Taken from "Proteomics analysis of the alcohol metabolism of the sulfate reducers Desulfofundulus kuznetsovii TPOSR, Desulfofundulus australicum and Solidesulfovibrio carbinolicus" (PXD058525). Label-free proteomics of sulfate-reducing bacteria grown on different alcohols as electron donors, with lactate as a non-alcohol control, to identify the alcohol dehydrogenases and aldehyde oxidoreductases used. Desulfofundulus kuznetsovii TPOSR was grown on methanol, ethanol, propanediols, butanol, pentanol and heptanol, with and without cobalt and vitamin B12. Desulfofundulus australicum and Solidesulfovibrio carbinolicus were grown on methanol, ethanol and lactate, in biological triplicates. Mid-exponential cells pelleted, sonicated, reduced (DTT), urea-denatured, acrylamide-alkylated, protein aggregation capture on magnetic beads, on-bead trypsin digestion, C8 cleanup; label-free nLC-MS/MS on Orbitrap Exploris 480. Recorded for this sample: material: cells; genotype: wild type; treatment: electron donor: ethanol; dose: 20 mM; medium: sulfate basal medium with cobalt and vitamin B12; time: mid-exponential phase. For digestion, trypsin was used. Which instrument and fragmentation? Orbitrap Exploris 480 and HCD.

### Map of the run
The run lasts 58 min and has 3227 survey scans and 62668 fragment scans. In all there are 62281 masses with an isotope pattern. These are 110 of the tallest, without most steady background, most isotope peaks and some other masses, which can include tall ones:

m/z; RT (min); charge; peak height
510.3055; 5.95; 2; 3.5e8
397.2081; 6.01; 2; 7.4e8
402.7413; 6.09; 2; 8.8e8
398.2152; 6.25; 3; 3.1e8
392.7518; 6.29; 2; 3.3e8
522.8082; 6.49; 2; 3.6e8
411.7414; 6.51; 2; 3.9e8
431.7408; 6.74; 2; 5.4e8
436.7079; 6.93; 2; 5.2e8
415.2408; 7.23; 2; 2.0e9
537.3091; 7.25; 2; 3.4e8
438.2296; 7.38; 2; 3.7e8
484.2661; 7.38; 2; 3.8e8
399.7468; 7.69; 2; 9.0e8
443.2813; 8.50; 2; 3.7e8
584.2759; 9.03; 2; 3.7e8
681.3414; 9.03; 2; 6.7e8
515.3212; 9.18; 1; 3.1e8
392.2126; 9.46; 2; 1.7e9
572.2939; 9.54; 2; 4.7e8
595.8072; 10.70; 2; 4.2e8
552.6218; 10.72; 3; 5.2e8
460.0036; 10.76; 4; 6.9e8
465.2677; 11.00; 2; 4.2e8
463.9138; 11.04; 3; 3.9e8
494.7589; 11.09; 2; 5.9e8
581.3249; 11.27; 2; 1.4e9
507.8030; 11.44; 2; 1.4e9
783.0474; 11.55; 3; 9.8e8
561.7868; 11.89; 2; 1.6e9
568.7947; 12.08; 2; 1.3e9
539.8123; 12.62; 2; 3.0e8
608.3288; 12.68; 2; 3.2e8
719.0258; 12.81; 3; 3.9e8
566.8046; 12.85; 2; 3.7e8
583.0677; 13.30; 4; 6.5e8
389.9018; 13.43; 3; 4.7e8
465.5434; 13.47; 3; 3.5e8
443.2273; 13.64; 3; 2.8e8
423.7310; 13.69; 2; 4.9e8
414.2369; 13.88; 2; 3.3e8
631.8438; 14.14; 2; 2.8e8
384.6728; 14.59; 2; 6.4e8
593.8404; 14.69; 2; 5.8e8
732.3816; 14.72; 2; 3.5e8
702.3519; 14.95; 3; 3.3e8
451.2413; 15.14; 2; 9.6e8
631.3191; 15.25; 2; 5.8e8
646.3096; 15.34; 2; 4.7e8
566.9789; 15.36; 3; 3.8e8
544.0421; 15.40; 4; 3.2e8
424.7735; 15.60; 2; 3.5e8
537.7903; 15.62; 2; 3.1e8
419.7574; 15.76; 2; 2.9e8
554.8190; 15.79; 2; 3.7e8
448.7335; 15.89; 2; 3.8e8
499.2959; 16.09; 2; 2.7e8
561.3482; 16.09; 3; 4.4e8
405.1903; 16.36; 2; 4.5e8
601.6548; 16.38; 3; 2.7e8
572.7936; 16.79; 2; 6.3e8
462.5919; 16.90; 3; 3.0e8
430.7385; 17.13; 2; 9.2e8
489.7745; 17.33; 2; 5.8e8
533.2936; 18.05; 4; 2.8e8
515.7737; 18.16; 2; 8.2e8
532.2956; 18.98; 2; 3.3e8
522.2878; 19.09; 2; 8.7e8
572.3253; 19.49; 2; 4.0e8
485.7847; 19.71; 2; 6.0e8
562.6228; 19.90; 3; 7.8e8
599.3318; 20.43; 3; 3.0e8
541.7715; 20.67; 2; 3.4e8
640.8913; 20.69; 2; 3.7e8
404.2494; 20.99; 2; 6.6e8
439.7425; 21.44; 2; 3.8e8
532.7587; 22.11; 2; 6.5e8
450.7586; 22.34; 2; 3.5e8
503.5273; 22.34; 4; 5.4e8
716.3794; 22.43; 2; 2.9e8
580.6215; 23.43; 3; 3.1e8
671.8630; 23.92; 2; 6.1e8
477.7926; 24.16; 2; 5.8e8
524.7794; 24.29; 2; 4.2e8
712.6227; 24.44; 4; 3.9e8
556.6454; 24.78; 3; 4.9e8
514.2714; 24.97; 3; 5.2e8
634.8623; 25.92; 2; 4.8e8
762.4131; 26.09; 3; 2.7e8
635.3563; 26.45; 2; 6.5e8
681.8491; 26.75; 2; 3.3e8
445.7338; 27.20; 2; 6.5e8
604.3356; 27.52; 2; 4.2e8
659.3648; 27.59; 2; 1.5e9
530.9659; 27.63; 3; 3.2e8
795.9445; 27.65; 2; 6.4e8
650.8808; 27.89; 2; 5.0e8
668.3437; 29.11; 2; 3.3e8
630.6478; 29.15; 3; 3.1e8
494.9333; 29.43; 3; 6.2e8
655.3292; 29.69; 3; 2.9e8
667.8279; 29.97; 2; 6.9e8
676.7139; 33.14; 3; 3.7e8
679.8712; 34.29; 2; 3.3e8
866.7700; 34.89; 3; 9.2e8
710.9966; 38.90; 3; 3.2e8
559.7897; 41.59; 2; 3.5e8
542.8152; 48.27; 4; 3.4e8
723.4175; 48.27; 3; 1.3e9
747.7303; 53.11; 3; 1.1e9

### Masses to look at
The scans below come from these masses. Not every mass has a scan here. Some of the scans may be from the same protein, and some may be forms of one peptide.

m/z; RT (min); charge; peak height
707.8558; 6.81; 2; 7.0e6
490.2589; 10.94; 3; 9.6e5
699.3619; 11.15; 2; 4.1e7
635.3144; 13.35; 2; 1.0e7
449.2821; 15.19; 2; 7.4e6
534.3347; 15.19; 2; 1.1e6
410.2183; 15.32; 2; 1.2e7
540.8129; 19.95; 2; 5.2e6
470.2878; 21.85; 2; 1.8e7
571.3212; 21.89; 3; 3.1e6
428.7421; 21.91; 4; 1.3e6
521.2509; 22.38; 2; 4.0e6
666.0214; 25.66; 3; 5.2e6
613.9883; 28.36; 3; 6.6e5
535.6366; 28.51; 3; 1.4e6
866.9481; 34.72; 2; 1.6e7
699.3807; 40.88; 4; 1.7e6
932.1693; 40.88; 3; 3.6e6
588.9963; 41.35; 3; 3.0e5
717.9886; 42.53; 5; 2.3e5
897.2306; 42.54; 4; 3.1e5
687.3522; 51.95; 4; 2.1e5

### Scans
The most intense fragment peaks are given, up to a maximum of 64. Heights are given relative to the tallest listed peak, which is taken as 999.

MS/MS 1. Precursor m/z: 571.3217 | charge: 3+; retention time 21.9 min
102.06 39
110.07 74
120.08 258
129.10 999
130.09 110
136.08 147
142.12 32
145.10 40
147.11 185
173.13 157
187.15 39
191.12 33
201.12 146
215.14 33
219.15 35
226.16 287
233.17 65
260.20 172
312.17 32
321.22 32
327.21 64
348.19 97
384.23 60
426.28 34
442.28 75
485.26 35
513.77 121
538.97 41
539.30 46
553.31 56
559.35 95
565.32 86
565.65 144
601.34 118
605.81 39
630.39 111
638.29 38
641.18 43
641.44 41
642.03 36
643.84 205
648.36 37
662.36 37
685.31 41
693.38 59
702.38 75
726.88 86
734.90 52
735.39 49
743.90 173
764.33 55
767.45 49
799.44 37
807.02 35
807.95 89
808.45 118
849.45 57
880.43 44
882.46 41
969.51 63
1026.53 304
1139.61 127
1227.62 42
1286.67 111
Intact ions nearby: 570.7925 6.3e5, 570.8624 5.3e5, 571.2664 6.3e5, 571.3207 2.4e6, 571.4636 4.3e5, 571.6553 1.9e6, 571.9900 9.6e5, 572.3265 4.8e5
Matched peaks: 147.11 (y1 +K) | 260.20 (y2 +L) | 559.35 (y5 +GLE) | 630.39 (y6 +A) | 767.45 (y7 +H) | 384.23 (y7++) | 882.46 (y8 +D) | 969.51 (y9 +S) | 485.26 (y9++) | 1026.53 (y10 +G) | 513.77 (y10++) | 1139.61 (y11 +L) | 1286.67 (y12 +F) | 643.84 (y12++) | 693.38 (y13++ +V) | 743.90 (y14++ +T) | 807.95 (y15++ +K) | 538.97 (y15+++) | 226.16 (b2 +PK) | 327.21 (b3 +T) | 426.28 (b4 +V) | 605.81 (b12++) | 662.36 (b13++ +L) | 726.88 (b14++ +E) | 129.10 (y1-H2O) | 130.09 (y1-NH3) | 734.90 (y14-H2O++) | 735.39 (y14-NH3++) | 799.44 (y15-NH3++) | 565.32 (precursor-H2O+++) | 565.65 (precursor-NH3+++) | 173.13 (TV-CO internal) | 201.12 (TV internal) | 348.19 (TVF internal) | 102.06 (imm(E)) | 110.07 (imm(H)) | 120.08 (imm(F)) | 539.30 (y15+++ isotope) | 808.45 (y15++ isotope)
Ranked matches:
  PKTVFLGSDHAGLELK (0.99)

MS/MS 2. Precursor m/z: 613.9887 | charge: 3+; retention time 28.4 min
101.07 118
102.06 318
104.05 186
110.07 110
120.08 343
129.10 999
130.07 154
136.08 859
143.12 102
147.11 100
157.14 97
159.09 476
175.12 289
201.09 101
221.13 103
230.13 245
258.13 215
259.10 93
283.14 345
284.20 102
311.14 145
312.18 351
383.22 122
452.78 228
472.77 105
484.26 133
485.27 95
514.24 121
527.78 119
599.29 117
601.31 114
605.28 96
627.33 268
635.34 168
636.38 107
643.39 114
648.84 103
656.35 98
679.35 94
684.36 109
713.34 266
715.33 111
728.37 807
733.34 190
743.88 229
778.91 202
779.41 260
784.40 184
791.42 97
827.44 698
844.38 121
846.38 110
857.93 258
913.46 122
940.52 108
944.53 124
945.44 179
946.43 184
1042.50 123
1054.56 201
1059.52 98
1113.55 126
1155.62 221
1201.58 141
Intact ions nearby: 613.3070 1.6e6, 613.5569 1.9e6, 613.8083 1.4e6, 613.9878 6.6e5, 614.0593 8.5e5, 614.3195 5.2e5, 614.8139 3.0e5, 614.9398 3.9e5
Matched peaks: 175.12 (y1 +R) | 312.18 (y2 +H) | 514.24 (y4 +SD) | 627.33 (y5 +L) | 728.37 (y6 +T) | 827.44 (y7 +V) | 940.52 (y8 +I) | 1054.56 (y9 +N) | 527.78 (y9++) | 1155.62 (y10 +T) | 656.35 (y12++ +GV) | 485.27 (y14+++ +AA) | 258.13 (b2 +WA) | 230.13 (a2) | 102.06 (imm(E)) | 110.07 (imm(H)) | 159.09 (imm(W))
Ranked matches:
  WAEAAGVTNIVTLSDHR (0.99)

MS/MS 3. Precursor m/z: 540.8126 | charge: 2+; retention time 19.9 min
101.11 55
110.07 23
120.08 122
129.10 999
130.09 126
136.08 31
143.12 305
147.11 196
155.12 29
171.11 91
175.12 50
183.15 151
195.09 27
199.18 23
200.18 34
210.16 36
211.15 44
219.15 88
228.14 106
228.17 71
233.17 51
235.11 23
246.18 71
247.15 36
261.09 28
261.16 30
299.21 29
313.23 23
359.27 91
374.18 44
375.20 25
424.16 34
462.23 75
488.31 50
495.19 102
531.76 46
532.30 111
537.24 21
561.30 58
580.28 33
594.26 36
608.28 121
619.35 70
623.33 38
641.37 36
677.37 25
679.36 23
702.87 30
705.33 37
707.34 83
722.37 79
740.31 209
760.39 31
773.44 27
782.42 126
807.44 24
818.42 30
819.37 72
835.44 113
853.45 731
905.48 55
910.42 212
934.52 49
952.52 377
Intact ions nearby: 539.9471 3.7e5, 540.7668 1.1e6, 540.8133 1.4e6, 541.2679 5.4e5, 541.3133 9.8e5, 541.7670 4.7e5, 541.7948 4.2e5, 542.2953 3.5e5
Matched peaks: 147.11 (y1 +K) | 246.18 (y2 +V) | 359.27 (y3 +L) | 488.31 (y4 +E) | 619.35 (y5 +M) | 782.42 (y6 +Y) | 853.45 (y7 +A) | 952.52 (y8 +V) | 228.17 (b2 +KV) | 299.21 (b3 +A) | 722.37 (b6 +YME) | 835.44 (b7 +L) | 129.10 (y1-H2O) | 130.09 (y1-NH3) | 210.16 (b2-H2O) | 211.15 (b2-NH3) | 705.33 (b6-NH3) | 818.42 (b7-NH3) | 101.11 (a1) | 200.18 (a2) | 532.30 (precursor-NH3++) | 143.12 (VA-CO internal) | 171.11 (VA internal) | 235.11 (AY internal) | 261.09 (ME internal) | 374.18 (MEL internal) | 424.16 (YME internal) | 495.19 (AYME internal) | 537.24 (YMEL internal) | 136.08 (imm(Y))
Ranked matches:
  KVAYMELVK (0.99)

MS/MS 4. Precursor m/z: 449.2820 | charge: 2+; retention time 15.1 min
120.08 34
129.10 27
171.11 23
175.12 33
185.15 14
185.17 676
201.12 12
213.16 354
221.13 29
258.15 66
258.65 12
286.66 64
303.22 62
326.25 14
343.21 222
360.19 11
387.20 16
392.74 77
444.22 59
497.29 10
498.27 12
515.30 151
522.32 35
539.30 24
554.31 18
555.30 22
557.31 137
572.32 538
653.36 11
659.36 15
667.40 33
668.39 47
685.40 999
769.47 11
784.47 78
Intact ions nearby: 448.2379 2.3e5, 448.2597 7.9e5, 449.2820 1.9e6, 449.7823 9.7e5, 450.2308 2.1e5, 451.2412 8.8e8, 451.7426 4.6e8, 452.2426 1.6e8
Matched peaks: 303.22 (y2 +RK) | 515.30 (y4 +PD) | 258.15 (y4++) | 572.32 (y5 +G) | 286.66 (y5++) | 685.40 (y6 +L) | 343.21 (y6++) | 784.47 (y7 +V) | 392.74 (y7++) | 213.16 (b2 +LV) | 326.25 (b3 +L) | 129.10 (y1-H2O) | 497.29 (y4-H2O) | 498.27 (y4-NH3) | 554.31 (y5-H2O) | 555.30 (y5-NH3) | 185.17 (a2) | 171.11 (LG internal)
Ranked matches:
  LVLGPDRK (0.99)

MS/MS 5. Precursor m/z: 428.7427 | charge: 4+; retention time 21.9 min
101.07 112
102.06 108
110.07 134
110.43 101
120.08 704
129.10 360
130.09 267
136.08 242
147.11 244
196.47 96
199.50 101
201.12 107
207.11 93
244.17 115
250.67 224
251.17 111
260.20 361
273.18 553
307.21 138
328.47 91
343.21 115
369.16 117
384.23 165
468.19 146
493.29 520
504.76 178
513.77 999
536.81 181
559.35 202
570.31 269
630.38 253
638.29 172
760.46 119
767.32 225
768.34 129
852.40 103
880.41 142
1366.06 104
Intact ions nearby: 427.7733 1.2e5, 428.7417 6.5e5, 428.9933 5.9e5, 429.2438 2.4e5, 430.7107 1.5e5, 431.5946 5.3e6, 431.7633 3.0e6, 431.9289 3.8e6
The same neutral mass as scan 1, at another charge and at about the same time. Shared peaks include that scan's y1, y2, y5, y7++ and y10++.
Matched peaks: 147.11 (y1 +K) | 260.20 (y2 +L) | 559.35 (y5 +GLE) | 384.23 (y7++ +HA) | 513.77 (y10++ +GSD) | 570.31 (y11++ +L) | 129.10 (y1-H2O) | 130.09 (y1-NH3) | 504.76 (y10-H2O++) | 201.12 (TV internal) | 102.06 (imm(E)) | 110.07 (imm(H)) | 120.08 (imm(F))
Ranked matches:
  PKTVFLGSDHAGLELK (0.90)

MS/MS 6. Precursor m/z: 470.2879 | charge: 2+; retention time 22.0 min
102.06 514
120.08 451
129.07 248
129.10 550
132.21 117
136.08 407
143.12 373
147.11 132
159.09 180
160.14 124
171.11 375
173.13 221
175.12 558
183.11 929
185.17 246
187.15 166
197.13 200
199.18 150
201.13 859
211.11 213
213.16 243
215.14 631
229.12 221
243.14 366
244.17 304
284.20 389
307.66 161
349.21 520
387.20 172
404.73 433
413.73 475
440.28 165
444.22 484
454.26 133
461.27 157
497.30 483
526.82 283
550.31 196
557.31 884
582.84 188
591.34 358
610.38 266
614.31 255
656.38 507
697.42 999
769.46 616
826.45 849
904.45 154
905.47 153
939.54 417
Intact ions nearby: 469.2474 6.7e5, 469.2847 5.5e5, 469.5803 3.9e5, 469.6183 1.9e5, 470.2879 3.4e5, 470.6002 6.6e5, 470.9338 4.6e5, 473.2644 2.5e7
Matched peaks: 175.12 (y1 +R) | 387.20 (y3 +PD) | 444.22 (y4 +G) | 557.31 (y5 +L) | 656.38 (y6 +V) | 769.46 (y7 +L) | 171.11 (b2 +AV) | 284.20 (b3 +L) | 143.12 (a2)
Ranked matches:
  AVLVLGPDR (0.99)
Probable co-eluting peptide: EVEILESLGHKR, 3+, precursor 470.60. Ions: 229.12 (b2) | 497.30 (y4) | 610.38 (y5) | 697.42 (y6) | 939.54 (y8)

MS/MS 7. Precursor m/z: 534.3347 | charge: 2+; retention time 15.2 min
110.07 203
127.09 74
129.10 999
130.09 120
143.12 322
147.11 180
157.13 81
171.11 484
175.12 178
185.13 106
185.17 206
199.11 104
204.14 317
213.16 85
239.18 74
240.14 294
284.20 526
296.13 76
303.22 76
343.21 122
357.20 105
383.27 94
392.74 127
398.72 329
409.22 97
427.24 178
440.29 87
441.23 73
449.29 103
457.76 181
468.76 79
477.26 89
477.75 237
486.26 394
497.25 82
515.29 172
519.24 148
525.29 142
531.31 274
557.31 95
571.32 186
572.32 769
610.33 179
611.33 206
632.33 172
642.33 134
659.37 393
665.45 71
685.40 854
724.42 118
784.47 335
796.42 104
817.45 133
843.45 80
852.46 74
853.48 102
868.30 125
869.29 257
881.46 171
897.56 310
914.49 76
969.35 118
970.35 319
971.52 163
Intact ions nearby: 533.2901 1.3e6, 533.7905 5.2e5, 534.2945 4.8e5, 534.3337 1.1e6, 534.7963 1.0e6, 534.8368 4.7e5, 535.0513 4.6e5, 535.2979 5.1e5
Relative to scan 6, the neutral mass is about 128.09 Da heavier. The peaks in common include that scan's b2 and b3. Moved by the same mass: scan 6's y1 to 303.22 (y2 here), y3 to 515.29 (y4 here), y4 to 572.32 (y5 here), y5 to 685.40 (y6 here), y6 to 784.47 (y7 here).
Matched peaks: 147.11 (y1 +K) | 303.22 (y2 +R) | 515.29 (y4 +PD) | 572.32 (y5 +G) | 685.40 (y6 +L) | 343.21 (y6++) | 784.47 (y7 +V) | 392.74 (y7++) | 897.56 (y8 +L) | 449.29 (y8++) | 171.11 (b2 +AV) | 284.20 (b3 +L) | 383.27 (b4 +V) | 129.10 (y1-H2O) | 130.09 (y1-NH3) | 143.12 (a2)
Ranked matches:
  AVLVLGPDRK (0.99)
Probable co-eluting peptide: LGTHQGLWR, 2+, precursor 534.29. Ions: 175.12 (y1) | 409.22 (b4) | 531.31 (y4) | 659.37 (y5) | 796.42 (y6)

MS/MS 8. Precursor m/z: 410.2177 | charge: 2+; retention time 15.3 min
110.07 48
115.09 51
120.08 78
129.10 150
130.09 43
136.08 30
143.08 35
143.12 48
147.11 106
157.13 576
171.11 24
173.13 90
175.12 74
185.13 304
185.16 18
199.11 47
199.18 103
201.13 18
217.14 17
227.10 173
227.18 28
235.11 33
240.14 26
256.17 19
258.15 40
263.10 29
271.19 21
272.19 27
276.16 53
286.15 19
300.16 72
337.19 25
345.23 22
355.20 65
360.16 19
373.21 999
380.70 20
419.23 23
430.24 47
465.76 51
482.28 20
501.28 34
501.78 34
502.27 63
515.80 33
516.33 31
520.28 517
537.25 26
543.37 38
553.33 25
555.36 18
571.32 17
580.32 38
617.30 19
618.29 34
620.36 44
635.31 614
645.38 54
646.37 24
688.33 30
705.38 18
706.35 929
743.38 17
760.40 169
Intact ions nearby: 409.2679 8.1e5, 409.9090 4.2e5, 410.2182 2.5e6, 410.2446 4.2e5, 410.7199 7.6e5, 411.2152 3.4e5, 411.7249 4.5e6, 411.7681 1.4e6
Matched peaks: 147.11 (y1 +K) | 276.16 (y2 +E) | 373.21 (y3 +P) | 520.28 (y4 +F) | 635.31 (y5 +D) | 706.35 (y6 +A) | 185.13 (b2 +LA) | 300.16 (b3 +D) | 129.10 (y1-H2O) | 130.09 (y1-NH3) | 258.15 (y2-H2O) | 355.20 (y3-H2O) | 502.27 (y4-H2O) | 617.30 (y5-H2O) | 618.29 (y5-NH3) | 688.33 (y6-H2O) | 157.13 (a2) | 199.11 (PE-CO internal) | 227.10 (PE internal) | 235.11 (DF-CO internal) | 263.10 (DF internal) | 360.16 (DFP internal) | 120.08 (imm(F))
Ranked matches:
  LADFPEK (0.99)

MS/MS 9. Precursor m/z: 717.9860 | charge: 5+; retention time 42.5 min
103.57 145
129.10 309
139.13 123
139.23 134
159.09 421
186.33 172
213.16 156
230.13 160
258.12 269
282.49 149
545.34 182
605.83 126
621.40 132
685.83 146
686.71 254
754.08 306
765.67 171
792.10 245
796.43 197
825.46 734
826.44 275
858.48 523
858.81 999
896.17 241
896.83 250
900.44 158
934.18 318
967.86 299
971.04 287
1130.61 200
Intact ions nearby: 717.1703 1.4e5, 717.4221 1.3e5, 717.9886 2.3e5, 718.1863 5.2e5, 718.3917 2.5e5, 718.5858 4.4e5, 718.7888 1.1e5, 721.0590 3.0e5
Matched peaks: 545.34 (y4) | 825.46 (y15++) | 686.71 (y18+++ +HRD) | 1130.61 (y20++ +SD) | 754.08 (y20+++) | 858.48 (y23+++ +VTL) | 896.17 (y24+++ +I) | 934.18 (y25+++ +N) | 967.86 (y26+++ +T) | 258.12 (b2 +WA) | 900.44 (b9) | 230.13 (a2) | 213.16 (IV internal) | 159.09 (imm(W)) | 858.81 (y23+++ isotope)
Ranked matches:
  WAEAAGVTNIVTLSDHRDAAFGQAYGLLIKELR (0.90)

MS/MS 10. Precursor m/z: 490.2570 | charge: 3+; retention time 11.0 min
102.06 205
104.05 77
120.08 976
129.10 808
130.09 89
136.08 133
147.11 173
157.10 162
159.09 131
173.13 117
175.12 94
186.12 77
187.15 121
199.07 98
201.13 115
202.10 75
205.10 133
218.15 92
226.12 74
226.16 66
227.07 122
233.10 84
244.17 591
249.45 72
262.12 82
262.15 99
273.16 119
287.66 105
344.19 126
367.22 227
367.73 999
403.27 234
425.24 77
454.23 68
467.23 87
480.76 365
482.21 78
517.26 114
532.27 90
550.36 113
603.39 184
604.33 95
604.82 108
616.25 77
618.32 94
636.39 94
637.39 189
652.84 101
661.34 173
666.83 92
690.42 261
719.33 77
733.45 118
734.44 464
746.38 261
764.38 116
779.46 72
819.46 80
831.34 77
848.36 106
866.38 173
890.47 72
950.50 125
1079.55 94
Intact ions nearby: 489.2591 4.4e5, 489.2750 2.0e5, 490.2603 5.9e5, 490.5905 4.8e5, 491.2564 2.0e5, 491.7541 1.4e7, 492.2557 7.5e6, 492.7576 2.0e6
Matched peaks: 147.11 (y1 +K) | 218.15 (y2 +A) | 403.27 (y4 +GK) | 603.39 (y6 +LS) | 690.42 (y7 +S) | 819.46 (y8 +E) | 950.50 (y9 +M) | 1079.55 (y10 +E) | 604.33 (y11++ +K) | 661.34 (y12++ +N) | 262.12 (b2 +FN) | 866.38 (b7) | 129.10 (y1-H2O) | 130.09 (y1-NH3) | 201.13 (y2-NH3) | 652.84 (y12-NH3++) | 848.36 (b7-H2O) | 273.16 (SGK internal) | 344.19 (SGKA internal) | 102.06 (imm(E)) | 104.05 (imm(M)) | 120.08 (imm(F))
Ranked matches:
  FNKEMESLSGKAK (0.99)

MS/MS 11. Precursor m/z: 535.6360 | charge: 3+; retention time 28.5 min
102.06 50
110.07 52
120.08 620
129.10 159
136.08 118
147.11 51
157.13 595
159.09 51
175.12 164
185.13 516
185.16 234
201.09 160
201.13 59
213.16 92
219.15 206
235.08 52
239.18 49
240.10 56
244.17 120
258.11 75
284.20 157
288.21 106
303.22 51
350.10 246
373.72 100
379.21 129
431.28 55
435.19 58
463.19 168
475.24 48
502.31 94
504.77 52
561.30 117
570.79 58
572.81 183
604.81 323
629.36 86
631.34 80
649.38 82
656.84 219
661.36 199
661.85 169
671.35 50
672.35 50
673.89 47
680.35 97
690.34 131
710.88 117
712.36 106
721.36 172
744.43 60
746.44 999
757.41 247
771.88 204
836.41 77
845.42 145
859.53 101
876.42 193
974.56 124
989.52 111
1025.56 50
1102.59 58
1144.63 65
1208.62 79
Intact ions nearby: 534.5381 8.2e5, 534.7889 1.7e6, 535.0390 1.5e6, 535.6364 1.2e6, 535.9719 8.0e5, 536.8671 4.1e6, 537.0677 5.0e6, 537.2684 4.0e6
Matched peaks: 175.12 (y1 +R) | 303.22 (y2 +K) | 431.28 (y3 +Q) | 502.31 (y4 +A) | 649.38 (y5 +F) | 746.44 (y6 +P) | 373.72 (y6++) | 974.56 (y8 +DL) | 561.30 (y9++ +M[Oxidation]) | 1208.62 (y10 +S) | 604.81 (y10++) | 661.36 (y11++ +I) | 710.88 (y12++ +V) | 185.13 (b2 +AL) | 284.20 (b3 +V) | 1144.63 (y10-CH4SO) | 572.81 (y10-CH4SO++) | 629.36 (y11-CH4SO++) | 157.13 (a2) | 185.16 (LV-CO internal) | 201.13 (IS internal) | 213.16 (LV internal) | 235.08 (SM[Oxidation] internal) | 350.10 (SM[Oxidation]D internal) | 463.19 (ISM[Oxidation]D internal) | 120.08 (imm(F))
Ranked matches:
  ALVISM[Oxidation]DLPFAQKR (0.99)

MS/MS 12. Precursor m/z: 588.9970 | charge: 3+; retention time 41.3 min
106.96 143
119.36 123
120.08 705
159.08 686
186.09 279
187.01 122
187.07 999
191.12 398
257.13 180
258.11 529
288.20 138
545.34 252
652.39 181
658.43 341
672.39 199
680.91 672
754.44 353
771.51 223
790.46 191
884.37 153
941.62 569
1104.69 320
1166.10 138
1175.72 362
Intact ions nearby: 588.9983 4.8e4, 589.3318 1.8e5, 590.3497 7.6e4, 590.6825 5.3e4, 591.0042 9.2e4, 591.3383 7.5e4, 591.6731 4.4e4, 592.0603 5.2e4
Matched peaks: 288.20 (y2 +LR) | 545.34 (y4 +KE) | 658.43 (y5 +I) | 771.51 (y6 +L) | 941.62 (y8 +GL) | 1104.69 (y9 +Y) | 1175.72 (y10 +A) | 652.39 (y11++ +Q) | 680.91 (y12++ +G) | 754.44 (y13++ +F) | 187.07 (b2 +DA) | 258.11 (b3 +A) | 672.39 (y12-NH3++) | 159.08 (a2) | 186.09 (GQ internal) | 257.13 (GQA internal) | 120.08 (imm(F))
Ranked matches:
  DAAFGQAYGLLIKELR (0.99)

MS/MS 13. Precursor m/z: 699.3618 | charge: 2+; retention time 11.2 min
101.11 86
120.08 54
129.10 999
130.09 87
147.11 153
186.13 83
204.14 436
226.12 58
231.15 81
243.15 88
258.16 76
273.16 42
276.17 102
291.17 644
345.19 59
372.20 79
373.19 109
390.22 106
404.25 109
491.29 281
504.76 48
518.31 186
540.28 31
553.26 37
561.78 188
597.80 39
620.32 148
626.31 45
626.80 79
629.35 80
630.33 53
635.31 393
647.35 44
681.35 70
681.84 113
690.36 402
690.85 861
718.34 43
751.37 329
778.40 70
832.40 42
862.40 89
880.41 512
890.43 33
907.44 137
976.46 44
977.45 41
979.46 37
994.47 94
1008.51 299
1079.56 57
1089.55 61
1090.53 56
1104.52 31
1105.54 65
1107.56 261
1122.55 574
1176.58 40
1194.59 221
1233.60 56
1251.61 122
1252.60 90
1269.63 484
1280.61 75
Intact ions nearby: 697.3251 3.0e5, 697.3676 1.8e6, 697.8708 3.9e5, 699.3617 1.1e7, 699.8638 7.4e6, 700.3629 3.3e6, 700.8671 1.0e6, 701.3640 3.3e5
Matched peaks: 147.11 (y1 +K) | 204.14 (y2 +G) | 291.17 (y3 +S) | 404.25 (y4 +L) | 491.29 (y5 +S) | 620.32 (y6 +E) | 751.37 (y7 +M) | 880.41 (y8 +E) | 1008.51 (y9 +K) | 504.76 (y9++) | 1122.55 (y10 +N) | 561.78 (y10++) | 1269.63 (y11 +F) | 635.31 (y11++) | 276.17 (b2 +KF) | 390.22 (b3 +N) | 518.31 (b4 +K) | 647.35 (b5 +E) | 778.40 (b6 +M) | 907.44 (b7 +E) | 994.47 (b8 +S) | 1107.56 (b9 +L) | 1194.59 (b10 +S) | 597.80 (b10++) | 1251.61 (b11 +G) | 626.31 (b11++) | 129.10 (y1-H2O) | 130.09 (y1-NH3) | 186.13 (y2-H2O) | 273.16 (y3-H2O) | 862.40 (y8-H2O) | 1105.54 (y10-NH3) | 553.26 (y10-NH3++) | 1252.60 (y11-NH3) | 626.80 (y11-NH3++) | 258.16 (b2-H2O) | 372.20 (b3-H2O) | 373.19 (b3-NH3) | 629.35 (b5-H2O) | 630.33 (b5-NH3) | 976.46 (b8-H2O) | 977.45 (b8-NH3) | 1089.55 (b9-H2O) | 1090.53 (b9-NH3) | 1176.58 (b10-H2O) | 1233.60 (b11-H2O) | 101.11 (a1) | 1079.56 (a9) | 690.36 (precursor-H2O++) | 690.85 (precursor-NH3++) | 243.15 (NK internal) | 120.08 (imm(F))
Ranked matches:
  KFNKEMESLSGK (0.99)

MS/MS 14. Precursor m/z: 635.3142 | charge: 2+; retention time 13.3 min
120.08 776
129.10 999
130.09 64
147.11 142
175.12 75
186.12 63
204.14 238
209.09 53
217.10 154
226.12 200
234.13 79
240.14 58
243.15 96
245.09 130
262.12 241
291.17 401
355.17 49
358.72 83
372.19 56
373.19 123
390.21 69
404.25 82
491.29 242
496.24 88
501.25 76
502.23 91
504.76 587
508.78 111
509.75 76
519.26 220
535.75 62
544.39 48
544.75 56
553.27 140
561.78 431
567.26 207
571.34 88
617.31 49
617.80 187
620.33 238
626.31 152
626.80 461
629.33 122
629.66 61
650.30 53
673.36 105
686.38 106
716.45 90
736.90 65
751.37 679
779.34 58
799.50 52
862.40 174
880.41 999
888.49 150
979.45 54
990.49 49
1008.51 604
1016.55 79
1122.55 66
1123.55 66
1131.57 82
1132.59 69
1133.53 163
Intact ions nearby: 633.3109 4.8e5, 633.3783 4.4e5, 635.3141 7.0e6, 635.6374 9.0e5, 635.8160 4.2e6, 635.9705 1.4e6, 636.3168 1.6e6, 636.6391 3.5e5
Relative to scan 13, this peptide measures about 128.10 Da lighter. The peaks in common include scan 13's y5, y6, y7, y8, y9, y9++, y10 and y10++. Shifted by that mass: that scan's b3 to 262.12 (b2 here), b4 to 390.21 (b3 here), b5 to 519.26 (b4 here), b6 to 650.30 (b5 here), b7 to 779.34 (b6 here).
Matched peaks: 147.11 (y1 +K) | 204.14 (y2 +G) | 291.17 (y3 +S) | 404.25 (y4 +L) | 491.29 (y5 +S) | 620.33 (y6 +E) | 751.37 (y7 +M) | 880.41 (y8 +E) | 1008.51 (y9 +K) | 504.76 (y9++) | 1122.55 (y10 +N) | 561.78 (y10++) | 262.12 (b2 +FN) | 390.21 (b3 +K) | 519.26 (b4 +E) | 650.30 (b5 +M) | 779.34 (b6 +E) | 979.45 (b8 +SL) | 129.10 (y1-H2O) | 130.09 (y1-NH3) | 186.12 (y2-H2O) | 862.40 (y8-H2O) | 990.49 (y9-H2O) | 496.24 (y9-NH3++) | 553.27 (y10-NH3++) | 245.09 (b2-NH3) | 373.19 (b3-NH3) | 501.25 (b4-H2O) | 502.23 (b4-NH3) | 234.13 (a2) | 626.31 (precursor-H2O++) | 626.80 (precursor-NH3++) | 243.15 (NK internal) | 372.19 (NKE internal) | 120.08 (imm(F))
Ranked matches:
  FNKEMESLSGK (0.99)

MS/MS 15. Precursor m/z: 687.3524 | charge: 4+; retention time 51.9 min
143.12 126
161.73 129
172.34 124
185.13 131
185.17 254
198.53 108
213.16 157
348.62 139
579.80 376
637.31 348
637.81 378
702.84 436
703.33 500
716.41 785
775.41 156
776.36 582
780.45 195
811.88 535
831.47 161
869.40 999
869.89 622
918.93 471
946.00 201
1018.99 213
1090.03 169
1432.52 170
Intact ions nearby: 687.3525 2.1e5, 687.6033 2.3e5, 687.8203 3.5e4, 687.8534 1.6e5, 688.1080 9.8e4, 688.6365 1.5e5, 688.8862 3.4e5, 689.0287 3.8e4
Matched peaks: 579.80 (y10++) | 637.31 (y11++ +D) | 702.84 (y12++ +M) | 776.36 (y13++ +F) | 811.88 (y14++ +A) | 869.40 (y15++ +D) | 918.93 (y16++ +V) | 1018.99 (y18++ +SI) | 703.33 (y19+++ +A) | 1090.03 (y20++ +A) | 213.16 (b2 +VI) | 185.17 (a2) | 185.13 (LA internal) | 637.81 (y11++ isotope)
Ranked matches:
  VIGQGLAASIVDAFMDTAFEGGRHQR (0.90)

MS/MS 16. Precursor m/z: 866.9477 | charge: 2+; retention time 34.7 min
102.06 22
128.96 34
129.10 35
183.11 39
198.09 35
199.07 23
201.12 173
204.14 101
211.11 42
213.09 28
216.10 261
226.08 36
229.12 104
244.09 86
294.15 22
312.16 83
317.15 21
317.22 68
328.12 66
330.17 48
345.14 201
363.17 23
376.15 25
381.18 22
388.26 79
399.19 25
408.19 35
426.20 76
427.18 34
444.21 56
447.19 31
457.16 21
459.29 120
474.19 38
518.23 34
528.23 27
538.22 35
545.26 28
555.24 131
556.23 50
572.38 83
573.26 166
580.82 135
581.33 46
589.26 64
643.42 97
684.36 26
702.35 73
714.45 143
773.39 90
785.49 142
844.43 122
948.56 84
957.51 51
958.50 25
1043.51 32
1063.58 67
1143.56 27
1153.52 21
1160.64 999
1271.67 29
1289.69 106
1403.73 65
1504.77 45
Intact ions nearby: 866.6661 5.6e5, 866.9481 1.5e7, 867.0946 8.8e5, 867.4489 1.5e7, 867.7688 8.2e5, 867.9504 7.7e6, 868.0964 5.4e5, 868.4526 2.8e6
Matched peaks: 204.14 (y2 +GK) | 317.22 (y3 +L) | 388.26 (y4 +A) | 459.29 (y5 +A) | 572.38 (y6 +L) | 643.42 (y7 +A) | 714.45 (y8 +A) | 785.49 (y9 +A) | 948.56 (y10 +Y) | 1063.58 (y11 +D) | 1160.64 (y12 +P) | 580.82 (y12++) | 1289.69 (y13 +E) | 1403.73 (y14 +N) | 1504.77 (y15 +T) | 229.12 (b2 +EV) | 330.17 (b3 +T) | 444.21 (b4 +N) | 573.26 (b5 +E) | 129.10 (y1-H2O) | 1271.67 (y13-H2O) | 211.11 (b2-H2O) | 312.16 (b3-H2O) | 426.20 (b4-H2O) | 427.18 (b4-NH3) | 555.24 (b5-H2O) | 102.06 (a1) | 201.12 (a2) | 545.26 (a5) | 198.09 (TN-H2O internal) | 213.09 (PD internal) | 216.10 (TN internal) | 226.08 (NE-H2O internal) | 244.09 (NE internal) | 345.14 (TNE internal) | 376.15 (PDY internal) | 447.19 (PDYA internal) | 518.23 (PDYAA internal) | 589.26 (PDYAAA internal)
Ranked matches:
  EVTNEPDYAAALAALGK (0.99)

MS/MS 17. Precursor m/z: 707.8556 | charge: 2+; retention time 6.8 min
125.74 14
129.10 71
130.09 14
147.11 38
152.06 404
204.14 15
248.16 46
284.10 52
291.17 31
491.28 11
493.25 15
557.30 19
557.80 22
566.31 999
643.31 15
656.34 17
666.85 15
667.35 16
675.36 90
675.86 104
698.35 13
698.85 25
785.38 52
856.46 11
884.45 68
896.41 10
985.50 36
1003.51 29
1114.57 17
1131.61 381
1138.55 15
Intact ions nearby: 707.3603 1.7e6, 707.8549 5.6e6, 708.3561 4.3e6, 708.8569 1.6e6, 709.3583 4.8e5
Matched peaks: 147.11 (y1 +K) | 204.14 (y2 +G) | 291.17 (y3 +S) | 491.28 (y5 +SL) | 896.41 (y8 +EM[Oxidation]E) | 1138.55 (y10 +NK) | 643.31 (y11++ +F) | 129.10 (y1-H2O) | 130.09 (y1-NH3) | 675.36 (precursor-CH4SO++) | 698.35 (precursor-H2O++) | 698.85 (precursor-NH3++) | 675.86 (precursor-CH4SO++ isotope)
Ranked matches:
  KFNKEM[Oxidation]ESLSGK as its M+1 isotope (0.90)

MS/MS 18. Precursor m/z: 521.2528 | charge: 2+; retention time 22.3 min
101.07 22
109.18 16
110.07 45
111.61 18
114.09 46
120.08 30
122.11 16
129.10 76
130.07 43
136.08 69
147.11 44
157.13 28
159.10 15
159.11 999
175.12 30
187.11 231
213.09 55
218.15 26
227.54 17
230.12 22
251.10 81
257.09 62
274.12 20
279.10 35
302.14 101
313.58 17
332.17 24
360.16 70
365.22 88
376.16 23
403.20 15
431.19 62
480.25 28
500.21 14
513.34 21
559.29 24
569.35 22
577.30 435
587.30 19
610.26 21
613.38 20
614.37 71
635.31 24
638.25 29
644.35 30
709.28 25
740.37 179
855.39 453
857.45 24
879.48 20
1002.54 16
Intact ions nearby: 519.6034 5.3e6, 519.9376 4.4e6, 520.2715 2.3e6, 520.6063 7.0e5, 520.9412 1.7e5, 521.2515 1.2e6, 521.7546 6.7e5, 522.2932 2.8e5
Matched peaks: 147.11 (y1 +K) | 218.15 (y2 +A) | 365.22 (y3 +F) | 480.25 (y4 +D) | 577.30 (y5 +P) | 740.37 (y6 +Y) | 855.39 (y7 +D) | 187.11 (b2 +SV) | 302.14 (b3 +D) | 129.10 (y1-H2O) | 559.29 (y5-H2O) | 159.11 (a2) | 213.09 (PD internal) | 251.10 (DY-CO internal) | 279.10 (DY internal) | 360.16 (PDF internal) | 376.16 (DYP internal) | 431.19 (PDFA internal) | 120.08 (imm(F)) | 136.08 (imm(Y))
Ranked matches:
  SVDYPDFAK (0.99)

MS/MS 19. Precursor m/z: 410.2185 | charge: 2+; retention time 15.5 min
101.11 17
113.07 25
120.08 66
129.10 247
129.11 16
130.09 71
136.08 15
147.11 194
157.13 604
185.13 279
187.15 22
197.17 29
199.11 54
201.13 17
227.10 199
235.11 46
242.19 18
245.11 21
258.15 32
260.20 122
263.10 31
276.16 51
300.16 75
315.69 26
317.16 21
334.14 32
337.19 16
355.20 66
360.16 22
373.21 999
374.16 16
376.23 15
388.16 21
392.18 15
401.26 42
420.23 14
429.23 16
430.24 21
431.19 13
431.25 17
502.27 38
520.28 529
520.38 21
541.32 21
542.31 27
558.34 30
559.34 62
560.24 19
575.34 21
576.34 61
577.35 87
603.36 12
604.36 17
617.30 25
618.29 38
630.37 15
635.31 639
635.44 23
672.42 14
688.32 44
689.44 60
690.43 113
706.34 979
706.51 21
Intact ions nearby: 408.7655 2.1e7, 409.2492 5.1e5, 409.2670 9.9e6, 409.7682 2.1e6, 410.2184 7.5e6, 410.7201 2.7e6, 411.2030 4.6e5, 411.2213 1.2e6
The same precursor as scan 8 and at about the same time. Recurring here: that scan's b2, b3, y1, y2, y3, y4, y5 and y6.
Matched peaks: 147.11 (y1 +K) | 276.16 (y2 +E) | 373.21 (y3 +P) | 520.28 (y4 +F) | 635.31 (y5 +D) | 706.34 (y6 +A) | 185.13 (b2 +LA) | 300.16 (b3 +D) | 129.10 (y1-H2O) | 130.09 (y1-NH3) | 258.15 (y2-H2O) | 355.20 (y3-H2O) | 502.27 (y4-H2O) | 617.30 (y5-H2O) | 618.29 (y5-NH3) | 157.13 (a2) | 199.11 (PE-CO internal) | 227.10 (PE internal) | 235.11 (DF-CO internal) | 263.10 (DF internal) | 334.14 (ADF internal) | 360.16 (DFP internal) | 101.11 (imm(K)) | 120.08 (imm(F))
Ranked matches:
  LADFPEK (0.99)

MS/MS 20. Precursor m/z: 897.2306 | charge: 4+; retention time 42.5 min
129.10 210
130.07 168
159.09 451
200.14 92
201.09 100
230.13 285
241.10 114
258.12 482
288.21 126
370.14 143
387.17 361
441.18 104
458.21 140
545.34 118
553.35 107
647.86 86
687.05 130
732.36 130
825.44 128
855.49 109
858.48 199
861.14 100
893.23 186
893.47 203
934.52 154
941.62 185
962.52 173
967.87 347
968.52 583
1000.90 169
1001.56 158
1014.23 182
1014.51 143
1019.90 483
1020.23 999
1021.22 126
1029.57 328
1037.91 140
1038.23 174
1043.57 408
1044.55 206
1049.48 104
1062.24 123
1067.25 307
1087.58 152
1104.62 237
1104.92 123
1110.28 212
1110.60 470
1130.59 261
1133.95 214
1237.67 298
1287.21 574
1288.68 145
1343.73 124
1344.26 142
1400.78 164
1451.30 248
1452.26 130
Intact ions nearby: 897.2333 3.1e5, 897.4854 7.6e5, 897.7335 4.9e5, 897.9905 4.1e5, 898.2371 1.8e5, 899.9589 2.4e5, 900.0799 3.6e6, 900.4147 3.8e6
The same neutral mass as scan 9, at another charge and at about the same time. Shared peaks include scan 9's b2, y4, y20++, y23+++ and y26+++.
Matched peaks: 288.21 (y2 +LR) | 545.34 (y4 +KE) | 941.62 (y8) | 1029.57 (y18++) | 1130.59 (y20++ +SD) | 1237.67 (y22++ +TL) | 825.44 (y22+++) | 1287.21 (y23++ +V) | 858.48 (y23+++) | 1343.73 (y24++ +I) | 1400.78 (y25++ +N) | 1451.30 (y26++ +T) | 967.87 (y26+++) | 1000.90 (y27+++ +V) | 1019.90 (y28+++ +G) | 1043.57 (y29+++ +A) | 1067.25 (y30+++ +A) | 1110.28 (y31+++ +E) | 1133.95 (y32+++ +A) | 258.12 (b2 +WA) | 387.17 (b3 +E) | 458.21 (b4 +A) | 1014.51 (b29+++) | 230.13 (a2) | 201.09 (AE internal) | 159.09 (imm(W)) | 1020.23 (y28+++ isotope)
Ranked matches:
  WAEAAGVTNIVTLSDHRDAAFGQAYGLLIKELR (0.99)

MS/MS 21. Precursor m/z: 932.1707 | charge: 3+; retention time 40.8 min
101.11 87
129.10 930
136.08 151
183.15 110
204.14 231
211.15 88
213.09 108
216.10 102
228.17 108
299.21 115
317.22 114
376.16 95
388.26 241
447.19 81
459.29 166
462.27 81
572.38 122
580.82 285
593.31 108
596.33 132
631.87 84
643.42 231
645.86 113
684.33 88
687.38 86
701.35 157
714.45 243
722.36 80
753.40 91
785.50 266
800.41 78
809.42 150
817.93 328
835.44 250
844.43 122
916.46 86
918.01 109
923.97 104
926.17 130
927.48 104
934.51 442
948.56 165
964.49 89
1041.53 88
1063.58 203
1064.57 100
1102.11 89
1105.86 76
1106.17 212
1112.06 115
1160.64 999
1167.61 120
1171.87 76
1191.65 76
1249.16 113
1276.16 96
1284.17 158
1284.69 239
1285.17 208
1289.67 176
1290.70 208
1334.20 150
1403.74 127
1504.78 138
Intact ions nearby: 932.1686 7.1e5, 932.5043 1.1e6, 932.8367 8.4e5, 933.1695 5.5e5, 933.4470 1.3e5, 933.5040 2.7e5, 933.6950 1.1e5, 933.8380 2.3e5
Against scan 16, the neutral mass is about 1061.61 Da heavier. The peaks in common include that scan's y9, y10, y11, y12, y12++, y13, y14 and y15. Moved by the same mass: that scan's b2 to 1290.70 (b11 here).
Matched peaks: 204.14 (y2 +GK) | 317.22 (y3 +L) | 388.26 (y4 +A) | 459.29 (y5 +A) | 572.38 (y6 +L) | 643.42 (y7 +A) | 714.45 (y8 +A) | 785.50 (y9 +A) | 948.56 (y10 +Y) | 1063.58 (y11 +D) | 1160.64 (y12 +P) | 580.82 (y12++) | 1289.67 (y13 +E) | 1403.74 (y14 +N) | 1504.78 (y15 +T) | 1284.17 (y24++) | 228.17 (b2 +KV) | 299.21 (b3 +A) | 462.27 (b4 +Y) | 593.31 (b5 +M) | 722.36 (b6 +E) | 835.44 (b7 +L) | 934.51 (b8 +V) | 1191.65 (b10 +KE) | 596.33 (b10++) | 1290.70 (b11 +V) | 645.86 (b11++) | 753.40 (b13++ +TN) | 817.93 (b14++ +E) | 923.97 (b16++ +PD) | 1112.06 (b20++) | 129.10 (y1-H2O) | 211.15 (b2-NH3) | 687.38 (b12-H2O++) | 809.42 (b14-NH3++) | 101.11 (a1) | 926.17 (precursor-H2O+++) | 213.09 (PD internal) | 216.10 (TN internal) | 136.08 (imm(Y))
Ranked matches:
  KVAYMELVKEVTNEPDYAAALAALGK (0.99)

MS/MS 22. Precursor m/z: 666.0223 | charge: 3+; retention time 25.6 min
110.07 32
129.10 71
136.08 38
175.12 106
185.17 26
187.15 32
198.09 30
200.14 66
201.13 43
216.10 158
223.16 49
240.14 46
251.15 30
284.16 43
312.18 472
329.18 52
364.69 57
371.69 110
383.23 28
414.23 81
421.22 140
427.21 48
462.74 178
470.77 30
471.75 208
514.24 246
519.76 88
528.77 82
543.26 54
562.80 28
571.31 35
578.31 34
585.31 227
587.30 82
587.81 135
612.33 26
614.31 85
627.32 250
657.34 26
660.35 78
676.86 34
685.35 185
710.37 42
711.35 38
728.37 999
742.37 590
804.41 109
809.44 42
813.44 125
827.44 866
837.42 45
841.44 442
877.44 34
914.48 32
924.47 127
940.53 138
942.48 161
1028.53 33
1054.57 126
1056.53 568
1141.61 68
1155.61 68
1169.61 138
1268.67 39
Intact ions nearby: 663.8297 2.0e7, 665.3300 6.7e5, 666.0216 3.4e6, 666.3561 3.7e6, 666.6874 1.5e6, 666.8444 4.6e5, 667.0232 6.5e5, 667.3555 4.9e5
Relative to scan 2, this peptide measures about 156.10 Da heavier. The peaks in common include that scan's y2, y4, y5, y6, y7, y8, y9 and y10. Shifted by that mass: scan 2's b2 to 414.23 (b3 here).
Matched peaks: 175.12 (y1 +R) | 312.18 (y2 +H) | 427.21 (y3 +D) | 514.24 (y4 +S) | 627.32 (y5 +L) | 728.37 (y6 +T) | 364.69 (y6++) | 827.44 (y7 +V) | 940.53 (y8 +I) | 470.77 (y8++) | 1054.57 (y9 +N) | 1155.61 (y10 +T) | 578.31 (y10++) | 414.23 (b3 +RWA) | 543.26 (b4 +E) | 614.31 (b5 +A) | 685.35 (b6 +A) | 742.37 (b7 +G) | 371.69 (b7++) | 841.44 (b8 +V) | 421.22 (b8++) | 942.48 (b9 +T) | 471.75 (b9++) | 1056.53 (b10 +N) | 528.77 (b10++) | 1169.61 (b11 +I) | 585.31 (b11++) | 1268.67 (b12 +V) | 710.37 (y6-H2O) | 711.35 (y6-NH3) | 809.44 (y7-H2O) | 924.47 (b9-H2O) | 462.74 (b9-H2O++) | 519.76 (b10-H2O++) | 676.86 (b13-NH3++) | 813.44 (a8) | 1028.53 (a10) | 1141.61 (a11) | 660.35 (precursor-NH3+++) | 198.09 (TN-H2O internal) | 201.13 (VT internal) | 216.10 (TN internal) | 329.18 (TNI internal) | 110.07 (imm(H))
Ranked matches:
  RWAEAAGVTNIVTLSDHR (0.99)

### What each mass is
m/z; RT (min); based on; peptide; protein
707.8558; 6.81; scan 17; KFNKEM[Oxidation]ESLSGK as its M+1 isotope; Thiol peroxidase (A0A4P6HS53)
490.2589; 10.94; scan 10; FNKEMESLSGKAK; Thiol peroxidase (A0A4P6HS53)
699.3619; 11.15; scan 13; KFNKEMESLSGK; Thiol peroxidase (A0A4P6HS53)
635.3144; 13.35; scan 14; FNKEMESLSGK; Thiol peroxidase (A0A4P6HS53)
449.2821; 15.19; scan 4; LVLGPDRK; Thiol peroxidase (A0A4P6HS53)
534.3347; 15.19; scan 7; AVLVLGPDRK; Thiol peroxidase (A0A4P6HS53)
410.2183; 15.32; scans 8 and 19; LADFPEK; Thiol peroxidase (A0A4P6HS53)
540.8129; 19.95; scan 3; KVAYMELVK; Thiol peroxidase (A0A4P6HS53)
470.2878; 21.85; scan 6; AVLVLGPDR; Thiol peroxidase (A0A4P6HS53)
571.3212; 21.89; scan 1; PKTVFLGSDHAGLELK; rpiB
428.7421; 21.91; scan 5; PKTVFLGSDHAGLELK; rpiB
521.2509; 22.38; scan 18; SVDYPDFAK; rpiB
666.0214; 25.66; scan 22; RWAEAAGVTNIVTLSDHR; Thiol peroxidase (A0A4P6HS53)
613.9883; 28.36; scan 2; WAEAAGVTNIVTLSDHR; Thiol peroxidase (A0A4P6HS53)
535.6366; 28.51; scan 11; ALVISM[Oxidation]DLPFAQKR; Thiol peroxidase (A0A4P6HS53)
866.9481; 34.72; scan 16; EVTNEPDYAAALAALGK; Thiol peroxidase (A0A4P6HS53)
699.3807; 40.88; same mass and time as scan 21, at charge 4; KVAYMELVKEVTNEPDYAAALAALGK; Thiol peroxidase (A0A4P6HS53)
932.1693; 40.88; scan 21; KVAYMELVKEVTNEPDYAAALAALGK; Thiol peroxidase (A0A4P6HS53)
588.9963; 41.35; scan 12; DAAFGQAYGLLIKELR; Thiol peroxidase (A0A4P6HS53)
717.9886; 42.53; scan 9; WAEAAGVTNIVTLSDHRDAAFGQAYGLLIKELR; Thiol peroxidase (A0A4P6HS53)
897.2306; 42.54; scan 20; WAEAAGVTNIVTLSDHRDAAFGQAYGLLIKELR; Thiol peroxidase (A0A4P6HS53)
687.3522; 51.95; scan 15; VIGQGLAASIVDAFMDTAFEGGRHQR; rpiB

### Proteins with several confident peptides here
- Scans 1, 5, 15 and 18: 3 peptides of Ribose 5-phosphate isomerase B (rpiB, A0A4P6I1B0, Solidesulfovibrio carbinolicus). These scans cover residues 2-17, 41-49 and 112-137 of its 151 residues.
- Scans 2, 3, 4, 6, 7, 8, 9, 10, 11, 12, 13, 14, 16, 17, 19, 20, 21 and 22: 15 peptides of Thiol peroxidase (C3Y92_17905, A0A4P6HS53, Solidesulfovibrio carbinolicus). These scans cover residues 43-49, 70-130 and 135-169 of its 171 residues.